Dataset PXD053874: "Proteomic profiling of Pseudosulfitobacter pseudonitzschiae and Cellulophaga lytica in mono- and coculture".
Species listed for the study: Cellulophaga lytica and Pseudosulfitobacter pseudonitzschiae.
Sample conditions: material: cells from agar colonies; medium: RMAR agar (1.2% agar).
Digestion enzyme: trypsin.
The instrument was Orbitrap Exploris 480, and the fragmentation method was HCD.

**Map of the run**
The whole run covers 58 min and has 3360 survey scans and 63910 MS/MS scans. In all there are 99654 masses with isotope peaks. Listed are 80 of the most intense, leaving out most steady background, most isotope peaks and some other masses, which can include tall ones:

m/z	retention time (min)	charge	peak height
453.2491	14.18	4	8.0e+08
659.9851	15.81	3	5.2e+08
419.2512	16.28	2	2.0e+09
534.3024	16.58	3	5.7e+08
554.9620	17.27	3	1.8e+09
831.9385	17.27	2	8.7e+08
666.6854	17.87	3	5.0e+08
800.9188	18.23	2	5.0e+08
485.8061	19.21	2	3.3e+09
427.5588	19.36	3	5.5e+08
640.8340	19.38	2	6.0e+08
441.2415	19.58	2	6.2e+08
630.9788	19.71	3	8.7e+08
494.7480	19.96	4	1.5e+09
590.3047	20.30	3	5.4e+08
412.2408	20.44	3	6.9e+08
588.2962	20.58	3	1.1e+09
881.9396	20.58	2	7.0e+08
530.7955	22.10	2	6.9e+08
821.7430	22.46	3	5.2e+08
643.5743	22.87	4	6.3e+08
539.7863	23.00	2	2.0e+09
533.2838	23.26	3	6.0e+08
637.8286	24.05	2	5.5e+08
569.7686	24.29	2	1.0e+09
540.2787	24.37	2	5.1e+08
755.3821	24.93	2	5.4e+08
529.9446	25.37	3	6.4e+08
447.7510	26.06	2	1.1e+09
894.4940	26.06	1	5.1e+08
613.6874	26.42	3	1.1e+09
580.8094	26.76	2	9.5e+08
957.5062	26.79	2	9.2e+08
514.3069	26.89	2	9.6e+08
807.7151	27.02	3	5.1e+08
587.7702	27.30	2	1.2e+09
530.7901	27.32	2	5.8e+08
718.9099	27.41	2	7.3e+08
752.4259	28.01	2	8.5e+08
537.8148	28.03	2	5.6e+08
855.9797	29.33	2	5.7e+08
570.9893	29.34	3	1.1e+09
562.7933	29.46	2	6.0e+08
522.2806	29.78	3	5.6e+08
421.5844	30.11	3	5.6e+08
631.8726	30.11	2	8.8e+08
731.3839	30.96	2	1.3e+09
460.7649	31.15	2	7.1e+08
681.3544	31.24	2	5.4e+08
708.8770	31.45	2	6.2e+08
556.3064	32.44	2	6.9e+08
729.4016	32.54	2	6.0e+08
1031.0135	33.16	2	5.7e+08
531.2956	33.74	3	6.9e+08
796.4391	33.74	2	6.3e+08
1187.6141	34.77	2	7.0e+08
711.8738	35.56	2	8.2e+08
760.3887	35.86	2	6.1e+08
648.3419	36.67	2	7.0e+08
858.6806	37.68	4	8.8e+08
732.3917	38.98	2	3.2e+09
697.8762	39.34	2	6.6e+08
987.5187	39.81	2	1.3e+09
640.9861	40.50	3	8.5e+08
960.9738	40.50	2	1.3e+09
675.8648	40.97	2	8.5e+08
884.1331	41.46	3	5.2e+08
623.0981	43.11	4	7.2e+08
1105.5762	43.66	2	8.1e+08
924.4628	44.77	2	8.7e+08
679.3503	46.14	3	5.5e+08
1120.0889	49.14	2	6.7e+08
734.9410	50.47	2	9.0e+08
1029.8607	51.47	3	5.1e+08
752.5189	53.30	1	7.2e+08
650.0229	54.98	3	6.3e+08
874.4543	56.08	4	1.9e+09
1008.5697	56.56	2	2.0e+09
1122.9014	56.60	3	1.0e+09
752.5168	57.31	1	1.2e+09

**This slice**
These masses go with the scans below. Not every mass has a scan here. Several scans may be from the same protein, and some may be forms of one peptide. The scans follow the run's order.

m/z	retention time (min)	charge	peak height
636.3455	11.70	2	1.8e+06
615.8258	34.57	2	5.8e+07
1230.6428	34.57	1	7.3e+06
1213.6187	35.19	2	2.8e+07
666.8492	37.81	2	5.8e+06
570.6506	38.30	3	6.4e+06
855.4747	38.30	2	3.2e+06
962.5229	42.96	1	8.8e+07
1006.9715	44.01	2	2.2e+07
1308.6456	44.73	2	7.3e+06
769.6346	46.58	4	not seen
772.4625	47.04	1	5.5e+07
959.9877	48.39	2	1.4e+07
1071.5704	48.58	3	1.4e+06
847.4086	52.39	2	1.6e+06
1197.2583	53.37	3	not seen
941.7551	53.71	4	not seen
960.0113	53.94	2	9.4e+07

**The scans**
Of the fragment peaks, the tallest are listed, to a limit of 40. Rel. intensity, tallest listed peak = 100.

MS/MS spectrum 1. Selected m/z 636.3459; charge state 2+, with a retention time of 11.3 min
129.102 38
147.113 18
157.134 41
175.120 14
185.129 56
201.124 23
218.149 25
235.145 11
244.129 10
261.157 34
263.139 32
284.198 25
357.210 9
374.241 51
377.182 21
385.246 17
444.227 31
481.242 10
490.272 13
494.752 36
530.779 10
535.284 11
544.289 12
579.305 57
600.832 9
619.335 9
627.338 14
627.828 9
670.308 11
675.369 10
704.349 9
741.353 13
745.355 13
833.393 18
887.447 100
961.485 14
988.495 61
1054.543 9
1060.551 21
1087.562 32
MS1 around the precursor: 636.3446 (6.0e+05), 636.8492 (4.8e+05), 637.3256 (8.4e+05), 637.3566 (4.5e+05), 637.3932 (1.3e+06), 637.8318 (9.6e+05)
Ranked matches: no peptide assigned

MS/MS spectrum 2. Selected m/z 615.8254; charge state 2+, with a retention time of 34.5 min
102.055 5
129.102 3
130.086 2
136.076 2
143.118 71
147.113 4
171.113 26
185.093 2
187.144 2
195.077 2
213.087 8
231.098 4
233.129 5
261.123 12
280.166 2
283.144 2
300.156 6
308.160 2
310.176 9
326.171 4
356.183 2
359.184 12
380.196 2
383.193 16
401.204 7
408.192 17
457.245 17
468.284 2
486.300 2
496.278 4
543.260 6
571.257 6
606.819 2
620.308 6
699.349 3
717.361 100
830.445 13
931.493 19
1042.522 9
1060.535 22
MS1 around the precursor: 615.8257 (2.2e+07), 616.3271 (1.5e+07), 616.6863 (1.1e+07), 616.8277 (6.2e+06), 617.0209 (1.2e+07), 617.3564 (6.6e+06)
Ranked matches:
1) GIETIPYFYK [firm]
From: Beta-Ala-His dipeptidase (Celly_1612, F0RA92)
What each peak is: {"imm. E": 102.055, "y1-18": 129.102, "y1-17": 130.086, "imm. Y": 136.076, "a2": 143.118, "y1": 147.113, "b2": 171.113, "internal ET-18": 213.087, "internal ET": 231.098, "internal PY-28": 233.129, "internal PY": 261.123, "b3": 300.156, "y2": 310.176, "y5^2+": 359.184, "b4-18": 383.193, "b4": 401.204, "internal PYF": 408.192, "y3": 457.245, "b5-18": 496.278, "internal PYFY": 571.257, "precursor-18^2+": 606.819, "y4": 620.308, "y5": 717.361, "y6": 830.445, "y7": 931.493, "y8-18": 1042.522, "y8": 1060.535}

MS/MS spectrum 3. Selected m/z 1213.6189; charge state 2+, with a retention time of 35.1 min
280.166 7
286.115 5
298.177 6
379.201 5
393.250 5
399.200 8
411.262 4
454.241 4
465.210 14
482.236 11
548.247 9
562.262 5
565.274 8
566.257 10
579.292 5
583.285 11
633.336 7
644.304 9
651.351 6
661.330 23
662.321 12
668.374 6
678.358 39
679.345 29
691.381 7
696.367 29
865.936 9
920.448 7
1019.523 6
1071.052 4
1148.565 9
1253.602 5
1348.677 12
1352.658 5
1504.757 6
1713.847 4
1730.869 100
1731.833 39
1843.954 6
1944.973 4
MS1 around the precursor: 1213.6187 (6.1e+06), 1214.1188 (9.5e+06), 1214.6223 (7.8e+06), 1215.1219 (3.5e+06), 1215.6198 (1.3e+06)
Ranked matches: no confident match

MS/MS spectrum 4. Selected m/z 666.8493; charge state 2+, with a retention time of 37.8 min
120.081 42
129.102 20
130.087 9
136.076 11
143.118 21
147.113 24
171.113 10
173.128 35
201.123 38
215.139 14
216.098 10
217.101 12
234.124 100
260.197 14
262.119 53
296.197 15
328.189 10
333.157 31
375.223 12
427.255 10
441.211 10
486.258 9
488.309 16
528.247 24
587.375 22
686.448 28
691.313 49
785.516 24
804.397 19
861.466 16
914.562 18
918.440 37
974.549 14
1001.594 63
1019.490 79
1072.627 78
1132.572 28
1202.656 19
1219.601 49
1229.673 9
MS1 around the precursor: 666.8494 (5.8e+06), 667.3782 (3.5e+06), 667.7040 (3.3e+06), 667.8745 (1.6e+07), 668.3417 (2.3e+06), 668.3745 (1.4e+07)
Ranked matches: unassigned
Part of the spectrum fits: NFASEVVVLDIK (2+), giving y1 147.113, y2 260.197, b2 262.119, b3 333.157, y3 375.223, y4 488.309, y5 587.375, y6 686.448, y7 785.516, y9 1001.594, y10 1072.627

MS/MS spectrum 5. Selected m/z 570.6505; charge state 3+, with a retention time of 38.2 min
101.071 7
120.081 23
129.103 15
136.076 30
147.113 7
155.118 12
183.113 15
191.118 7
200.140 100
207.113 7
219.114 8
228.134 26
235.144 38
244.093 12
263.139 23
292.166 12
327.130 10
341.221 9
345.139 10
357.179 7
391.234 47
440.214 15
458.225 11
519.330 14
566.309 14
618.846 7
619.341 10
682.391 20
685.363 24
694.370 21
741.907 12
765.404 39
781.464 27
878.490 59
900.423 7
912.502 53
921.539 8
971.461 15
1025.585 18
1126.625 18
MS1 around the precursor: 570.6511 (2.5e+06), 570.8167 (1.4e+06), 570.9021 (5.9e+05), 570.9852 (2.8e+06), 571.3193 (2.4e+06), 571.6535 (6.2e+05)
Ranked matches:
1) NLIDQTIMVYKPFK [firm]
From: Uncharacterized protein (Celly_0349, F0RHS5)
What each peak is: {"imm. Q": 101.071, "imm. F": 120.081, "y1-18": 129.103, "imm. Y": 136.076, "y1": 147.113, "a2": 200.140, "b2": 228.134, "internal VY-28": 235.144, "internal DQ": 244.093, "internal VY": 263.139, "internal YK": 292.166, "internal DQT-18": 327.130, "b3": 341.221, "internal DQT": 345.139, "internal IDQ": 357.179, "y3": 391.234, "internal IDQT": 458.225, "y4": 519.330, "y10-18^2+": 618.846, "y10-17^2+": 619.341, "y5": 682.391, "y12^2+": 741.907, "y6": 781.464, "y7": 912.502, "y8": 1025.585, "y9": 1126.625}

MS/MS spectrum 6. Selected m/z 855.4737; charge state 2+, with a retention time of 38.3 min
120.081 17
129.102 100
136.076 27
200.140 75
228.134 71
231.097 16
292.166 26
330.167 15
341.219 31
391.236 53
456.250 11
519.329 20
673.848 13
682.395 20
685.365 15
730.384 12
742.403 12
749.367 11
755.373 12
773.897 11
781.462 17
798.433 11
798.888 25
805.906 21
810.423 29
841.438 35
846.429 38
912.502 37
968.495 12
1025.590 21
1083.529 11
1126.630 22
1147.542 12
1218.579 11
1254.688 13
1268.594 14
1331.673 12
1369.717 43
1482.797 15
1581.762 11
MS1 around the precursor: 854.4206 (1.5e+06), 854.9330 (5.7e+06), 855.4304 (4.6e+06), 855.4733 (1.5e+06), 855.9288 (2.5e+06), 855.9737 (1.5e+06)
Same neutral mass as scan 5, at another charge and at about the same time. Recurring here: that scan's b3, y3, y4, y5, y6, y7, y8 and y9.
Ranked matches:
1) NLIDQTIMVYKPFK [firm]
From: Uncharacterized protein (Celly_0349, F0RHS5)
What each peak is: {"imm. F": 120.081, "y1-18": 129.102, "imm. Y": 136.076, "a2": 200.140, "b2": 228.134, "internal YK": 292.166, "b3": 341.219, "y3": 391.236, "b4": 456.250, "y4": 519.329, "y5": 682.395, "b6": 685.365, "b13-17^2+": 773.897, "y6": 781.462, "b7": 798.433, "y7": 912.502, "y8": 1025.590, "y9": 1126.630, "y10": 1254.688, "y11": 1369.717, "y12": 1482.797}

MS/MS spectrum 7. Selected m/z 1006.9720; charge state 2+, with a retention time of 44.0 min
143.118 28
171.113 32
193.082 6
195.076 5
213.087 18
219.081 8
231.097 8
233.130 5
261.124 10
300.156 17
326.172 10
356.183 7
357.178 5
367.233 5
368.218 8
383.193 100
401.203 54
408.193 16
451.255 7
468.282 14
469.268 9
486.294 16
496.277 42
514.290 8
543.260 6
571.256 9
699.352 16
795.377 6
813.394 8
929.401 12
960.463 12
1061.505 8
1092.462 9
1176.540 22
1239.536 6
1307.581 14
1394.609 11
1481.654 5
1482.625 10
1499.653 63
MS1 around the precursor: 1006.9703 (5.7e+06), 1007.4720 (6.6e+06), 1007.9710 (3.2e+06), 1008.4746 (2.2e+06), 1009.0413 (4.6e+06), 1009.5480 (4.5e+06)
Against scan 2, this peptide measures about 782.29 Da heavier. The peaks in common include scan 2's b2, b3 and b4. Shifted by that mass: that scan's y1 to 929.401 (y8 here), y2 to 1092.462 (y9 here), y3 to 1239.536 (y10 here), y5 to 1499.653 (y12 here).
Ranked matches:
1) GIETIPYFYKNFTDMSS [firm]
From: Beta-Ala-His dipeptidase (Celly_1612, F0RA92)
What each peak is: {"a2": 143.118, "b2": 171.113, "y2": 193.082, "internal ET-18": 213.087, "internal MS": 219.081, "internal ET": 231.097, "internal PY-28": 233.130, "internal PY": 261.124, "b3": 300.156, "b4-18": 383.193, "b4": 401.203, "internal PYF": 408.193, "a5": 486.294, "b5-18": 496.277, "b5": 514.290, "internal PYFY": 571.256, "internal PYFYK": 699.352, "internal PYFYKN": 813.394, "y8": 929.401, "y9": 1092.462, "y10": 1239.536, "y12-18": 1481.654, "y12-17": 1482.625, "y12": 1499.653}

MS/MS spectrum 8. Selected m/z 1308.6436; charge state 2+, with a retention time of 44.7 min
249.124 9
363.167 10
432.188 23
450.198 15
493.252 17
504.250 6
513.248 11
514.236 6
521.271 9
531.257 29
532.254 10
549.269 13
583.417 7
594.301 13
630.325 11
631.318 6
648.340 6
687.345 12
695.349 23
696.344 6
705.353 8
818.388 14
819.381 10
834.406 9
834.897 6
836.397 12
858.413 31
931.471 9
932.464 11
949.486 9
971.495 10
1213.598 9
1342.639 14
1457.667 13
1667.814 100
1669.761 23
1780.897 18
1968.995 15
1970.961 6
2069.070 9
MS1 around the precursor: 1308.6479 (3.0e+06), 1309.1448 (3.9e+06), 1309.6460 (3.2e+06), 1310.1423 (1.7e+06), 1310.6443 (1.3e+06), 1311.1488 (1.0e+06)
Ranked matches:
1) TFNSVVGMLPIDENQIYTTGFNR [firm]
From: Uncharacterized protein (Celly_0349, F0RHS5)
What each peak is: {"b2": 249.124, "b3": 363.167, "b4-18": 432.188, "b4": 450.198, "y4": 493.252, "a5": 521.271, "b5-18": 531.257, "b5": 549.269, "y5": 594.301, "b6-18": 630.325, "b6": 648.340, "b7-18": 687.345, "y6": 695.349, "b7": 705.353, "b8-18": 818.388, "b8-17": 819.381, "y14^2+": 834.406, "b8": 836.397, "y7": 858.413, "b9-18": 931.471, "b9-17": 932.464, "b9": 949.486, "y8": 971.495, "y10": 1213.598, "y11": 1342.639, "y12": 1457.667, "y14": 1667.814, "y15": 1780.897}

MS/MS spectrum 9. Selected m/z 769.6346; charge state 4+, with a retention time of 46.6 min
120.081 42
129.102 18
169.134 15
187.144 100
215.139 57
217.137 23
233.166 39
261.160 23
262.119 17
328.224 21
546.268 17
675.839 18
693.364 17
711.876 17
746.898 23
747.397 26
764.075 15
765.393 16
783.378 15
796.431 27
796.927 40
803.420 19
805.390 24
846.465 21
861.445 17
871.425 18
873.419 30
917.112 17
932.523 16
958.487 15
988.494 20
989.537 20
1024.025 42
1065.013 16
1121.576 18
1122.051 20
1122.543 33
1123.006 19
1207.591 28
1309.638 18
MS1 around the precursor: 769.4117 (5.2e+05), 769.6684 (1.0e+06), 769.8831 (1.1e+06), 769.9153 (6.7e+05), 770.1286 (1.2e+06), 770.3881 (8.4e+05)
Ranked matches:
1) TILMGFGLDSDAIHSPNEHFGIWNYLK [tentative]
From: Beta-Ala-His dipeptidase (Celly_1612, F0RA92), if the peptide is right
What each peak is: {"imm. F": 120.081, "y1-18": 129.102, "a2": 187.144, "b2": 215.139, "internal GFG": 262.119, "b3": 328.224, "y14^2+": 871.425, "y19^2+": 1122.051, "y19^2+ 13C": 1122.543}

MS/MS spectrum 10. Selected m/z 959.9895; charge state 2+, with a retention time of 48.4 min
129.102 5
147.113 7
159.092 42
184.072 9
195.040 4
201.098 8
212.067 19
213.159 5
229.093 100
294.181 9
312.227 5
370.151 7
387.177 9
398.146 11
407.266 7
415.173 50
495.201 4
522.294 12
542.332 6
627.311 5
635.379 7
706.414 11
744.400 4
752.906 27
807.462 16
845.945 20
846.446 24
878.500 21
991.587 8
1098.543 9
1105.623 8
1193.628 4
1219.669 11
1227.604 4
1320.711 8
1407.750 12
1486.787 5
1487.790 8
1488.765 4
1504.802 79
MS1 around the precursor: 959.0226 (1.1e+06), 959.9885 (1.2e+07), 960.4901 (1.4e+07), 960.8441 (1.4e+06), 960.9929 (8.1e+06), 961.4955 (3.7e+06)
Ranked matches:
1) NNWPSTNNLATALDLFK [firm]
From: Uncharacterized protein (Celly_0349, F0RHS5)
What each peak is: {"y1-18": 129.102, "y1": 147.113, "imm. W": 159.092, "a2": 201.098, "b2-17": 212.067, "b2": 229.093, "y2": 294.181, "a3": 387.177, "b3-17": 398.146, "y3": 407.266, "b3": 415.173, "b4-17": 495.201, "y4": 522.294, "internal PSTNNL": 627.311, "y5": 635.379, "y6": 706.414, "y14^2+": 752.906, "y7": 807.462, "y15^2+": 845.945, "y15^2+ 13C": 846.446, "y8": 878.500, "y9": 991.587, "y10": 1105.623, "y11": 1219.669, "y12": 1320.711, "y13": 1407.750, "y14-18": 1486.787, "y14-18 13C": 1487.790, "y14": 1504.802}

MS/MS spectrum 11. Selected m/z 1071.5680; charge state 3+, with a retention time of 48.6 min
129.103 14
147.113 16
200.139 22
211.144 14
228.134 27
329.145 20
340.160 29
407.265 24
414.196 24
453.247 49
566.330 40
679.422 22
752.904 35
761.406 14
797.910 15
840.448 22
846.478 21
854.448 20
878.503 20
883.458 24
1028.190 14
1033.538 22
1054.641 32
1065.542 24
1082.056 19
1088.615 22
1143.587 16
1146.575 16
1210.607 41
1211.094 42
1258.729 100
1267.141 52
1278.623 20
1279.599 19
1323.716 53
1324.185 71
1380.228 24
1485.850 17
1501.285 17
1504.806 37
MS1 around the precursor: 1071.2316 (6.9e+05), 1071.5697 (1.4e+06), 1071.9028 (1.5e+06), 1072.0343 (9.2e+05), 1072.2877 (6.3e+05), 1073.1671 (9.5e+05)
Ranked matches:
1) IPNQLLIEESRNNWPSTNNLATALDLFK with an M+1 precursor [good]
From: Uncharacterized protein (Celly_0349, F0RHS5)
What each peak is: {"y1-18": 129.103, "y1": 147.113, "internal NL-28": 200.139, "b2": 211.144, "internal NL": 228.134, "internal PNQ": 340.160, "y3": 407.265, "b4": 453.247, "b5": 566.330, "b6": 679.422, "y14^2+": 752.904, "b13^2+": 761.406, "b14^2+": 854.448, "y8": 878.503, "y27^3+": 1033.538, "y10-17": 1088.615, "y21^2+": 1210.607, "y22^2+": 1267.141, "y24^2+": 1380.228, "y26^2+": 1501.285, "y14": 1504.806}

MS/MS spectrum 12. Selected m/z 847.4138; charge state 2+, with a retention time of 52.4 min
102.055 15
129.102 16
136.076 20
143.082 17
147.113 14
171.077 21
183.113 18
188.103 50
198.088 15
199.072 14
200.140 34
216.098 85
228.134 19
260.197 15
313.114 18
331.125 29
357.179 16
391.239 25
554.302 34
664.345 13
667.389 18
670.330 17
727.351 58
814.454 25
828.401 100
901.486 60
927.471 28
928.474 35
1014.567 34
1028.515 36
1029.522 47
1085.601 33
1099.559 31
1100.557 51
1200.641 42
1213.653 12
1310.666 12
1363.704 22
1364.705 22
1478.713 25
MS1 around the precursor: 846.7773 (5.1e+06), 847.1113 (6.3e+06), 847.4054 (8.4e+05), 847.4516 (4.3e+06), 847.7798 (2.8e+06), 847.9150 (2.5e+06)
Ranked matches:
1) NTDYDALSFLYMLK [firm]
From: Uncharacterized protein (Celly_0349, F0RHS5)
What each peak is: {"y1-18": 129.102, "imm. Y": 136.076, "y1": 147.113, "a2": 188.103, "b2-18": 198.088, "b2-17": 199.072, "b2": 216.098, "y2": 260.197, "b3-18": 313.114, "b3": 331.125, "y3": 391.239, "y4": 554.302, "y5": 667.389, "y6": 814.454, "y7": 901.486, "y8": 1014.567, "y9": 1085.601, "y10": 1200.641, "y11": 1363.704, "y11 13C": 1364.705, "y12": 1478.713}
Another precursor seems to contribute: QVEIDEKLLEEIATVTGGQYFR (3+), giving b2 228.134, b3 357.179, y5 670.330, y6 727.351, y7 828.401, y8 927.471, y9 1028.515, y10 1099.559

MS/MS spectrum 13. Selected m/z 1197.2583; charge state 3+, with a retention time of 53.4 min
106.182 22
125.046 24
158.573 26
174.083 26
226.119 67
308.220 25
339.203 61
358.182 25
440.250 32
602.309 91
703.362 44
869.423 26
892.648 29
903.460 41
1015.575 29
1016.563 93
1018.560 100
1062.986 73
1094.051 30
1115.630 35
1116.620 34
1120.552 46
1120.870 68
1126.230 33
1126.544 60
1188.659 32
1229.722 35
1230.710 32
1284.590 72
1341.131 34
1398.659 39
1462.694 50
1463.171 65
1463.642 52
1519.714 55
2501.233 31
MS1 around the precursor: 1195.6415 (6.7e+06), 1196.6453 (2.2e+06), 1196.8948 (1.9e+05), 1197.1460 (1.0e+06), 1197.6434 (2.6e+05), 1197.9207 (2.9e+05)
Ranked matches: no confident match

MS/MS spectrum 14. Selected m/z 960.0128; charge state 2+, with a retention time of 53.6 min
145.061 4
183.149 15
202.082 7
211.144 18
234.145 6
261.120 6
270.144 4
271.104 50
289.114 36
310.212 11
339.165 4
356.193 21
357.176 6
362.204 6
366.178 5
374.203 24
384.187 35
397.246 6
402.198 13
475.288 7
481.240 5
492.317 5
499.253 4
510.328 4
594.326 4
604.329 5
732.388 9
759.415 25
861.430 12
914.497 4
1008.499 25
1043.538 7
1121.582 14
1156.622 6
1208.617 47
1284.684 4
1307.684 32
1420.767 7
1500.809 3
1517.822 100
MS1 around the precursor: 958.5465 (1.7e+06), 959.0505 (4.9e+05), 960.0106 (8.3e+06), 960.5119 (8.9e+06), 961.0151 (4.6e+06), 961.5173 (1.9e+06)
Ranked matches:
1) SGGSIPIVSLFEQELQSK [firm]
From: Beta-Ala-His dipeptidase (Celly_1612, F0RA92)
What each peak is: {"b2": 145.061, "internal IP-28": 183.149, "b3": 202.082, "internal IP": 211.144, "y2": 234.145, "a4": 261.120, "b4-18": 271.104, "b4": 289.114, "internal PIV": 310.212, "y3": 362.204, "a5": 374.203, "b5-18": 384.187, "internal PIVS": 397.246, "b5": 402.198, "y4": 475.288, "b6-18": 481.240, "b6": 499.253, "internal PIVSL": 510.328, "b7-18": 594.326, "y5": 604.329, "y6": 732.388, "y13^2+": 759.415, "y7": 861.430, "y8": 1008.499, "y9": 1121.582, "y10": 1208.617, "y11": 1307.684, "y12": 1420.767, "y13": 1517.822}

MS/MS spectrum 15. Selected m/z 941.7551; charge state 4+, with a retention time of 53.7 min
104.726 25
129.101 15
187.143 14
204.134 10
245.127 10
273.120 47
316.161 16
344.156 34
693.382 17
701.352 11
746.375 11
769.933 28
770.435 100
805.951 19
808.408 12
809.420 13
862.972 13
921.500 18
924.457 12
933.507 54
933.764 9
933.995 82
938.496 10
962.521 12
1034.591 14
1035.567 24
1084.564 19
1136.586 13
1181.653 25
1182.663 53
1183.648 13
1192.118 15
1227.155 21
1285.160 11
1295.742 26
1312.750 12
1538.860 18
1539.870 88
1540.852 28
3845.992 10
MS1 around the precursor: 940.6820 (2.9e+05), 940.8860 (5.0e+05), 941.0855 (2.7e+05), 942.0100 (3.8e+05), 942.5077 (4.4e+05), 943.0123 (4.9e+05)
Ranked matches: no peptide assigned
Part of the spectrum fits: SANAPFIFLIDDVFKGK (2+), giving y2 204.134, b3 273.120, b4 344.156, y8 921.500, y9 1034.591, y10 1181.653, y13 1538.860

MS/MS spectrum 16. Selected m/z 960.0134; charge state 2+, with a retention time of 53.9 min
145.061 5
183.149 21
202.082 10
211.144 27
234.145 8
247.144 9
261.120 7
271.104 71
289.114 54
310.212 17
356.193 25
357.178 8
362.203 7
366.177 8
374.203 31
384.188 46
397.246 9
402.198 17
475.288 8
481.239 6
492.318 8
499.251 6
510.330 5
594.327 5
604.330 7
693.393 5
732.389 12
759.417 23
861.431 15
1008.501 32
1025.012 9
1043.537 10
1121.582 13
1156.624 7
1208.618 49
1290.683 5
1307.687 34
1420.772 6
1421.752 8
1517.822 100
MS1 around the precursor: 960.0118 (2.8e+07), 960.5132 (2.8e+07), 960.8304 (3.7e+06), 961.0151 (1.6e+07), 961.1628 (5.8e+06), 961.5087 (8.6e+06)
The same precursor as scan 14 and at about the same time. The peaks in common include that scan's y7, y8, y9, y10, y11, y12, y13 and y13^2+.
Ranked matches:
1) SGGSIPIVSLFEQELQSK [firm]
From: Beta-Ala-His dipeptidase (Celly_1612, F0RA92)
What each peak is: {"b2": 145.061, "internal IP-28": 183.149, "b3": 202.082, "internal IP": 211.144, "y2": 234.145, "a4": 261.120, "b4-18": 271.104, "b4": 289.114, "internal PIV": 310.212, "y3": 362.203, "a5": 374.203, "b5-18": 384.188, "internal PIVS": 397.246, "b5": 402.198, "y4": 475.288, "b6-18": 481.239, "b6": 499.251, "internal PIVSL": 510.330, "b7-18": 594.327, "y5": 604.330, "b8-18": 693.393, "y6": 732.389, "y13^2+": 759.417, "y7": 861.431, "y8": 1008.501, "y9": 1121.582, "y10": 1208.618, "y11": 1307.687, "y12": 1420.772, "y13": 1517.822}

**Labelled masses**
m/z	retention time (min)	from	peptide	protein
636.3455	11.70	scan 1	unknown	-
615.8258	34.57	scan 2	GIETIPYFYK	Beta-Ala-His dipeptidase (F0RA92)
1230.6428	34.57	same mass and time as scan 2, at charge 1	GIETIPYFYK	Beta-Ala-His dipeptidase (F0RA92)
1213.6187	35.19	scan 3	unknown	-
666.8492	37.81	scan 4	unknown	-
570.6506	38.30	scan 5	NLIDQTIMVYKPFK	Uncharacterized protein (F0RHS5)
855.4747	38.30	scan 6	NLIDQTIMVYKPFK	Uncharacterized protein (F0RHS5)
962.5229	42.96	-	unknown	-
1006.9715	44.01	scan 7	GIETIPYFYKNFTDMSS	Beta-Ala-His dipeptidase (F0RA92)
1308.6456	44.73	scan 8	TFNSVVGMLPIDENQIYTTGFNR	Uncharacterized protein (F0RHS5)
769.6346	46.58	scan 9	TILMGFGLDSDAIHSPNEHFGIWNYLK (uncertain)	Beta-Ala-His dipeptidase (F0RA92), if the peptide is right
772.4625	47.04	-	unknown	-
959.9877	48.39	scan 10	NNWPSTNNLATALDLFK	Uncharacterized protein (F0RHS5)
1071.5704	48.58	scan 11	IPNQLLIEESRNNWPSTNNLATALDLFK with an M+1 precursor	Uncharacterized protein (F0RHS5)
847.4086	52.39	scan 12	NTDYDALSFLYMLK	Uncharacterized protein (F0RHS5)
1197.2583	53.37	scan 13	unknown	-
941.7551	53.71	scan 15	unknown	-
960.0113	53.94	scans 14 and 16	SGGSIPIVSLFEQELQSK	Beta-Ala-His dipeptidase (F0RA92)

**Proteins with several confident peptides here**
- Scans 2, 7, 14 and 16: 3 peptides of Beta-Ala-His dipeptidase (Celly_1612, F0RA92). These scans cover residues 401-418 and 446-462 of its 462 residues. Scan 9 may belong here too.
- Scans 5, 6, 8, 10, 11 and 12: 5 peptides of Uncharacterized protein (Celly_0349, F0RHS5). These scans cover residues 108-130, 195-222, 263-276 and 379-392 of its 469 residues.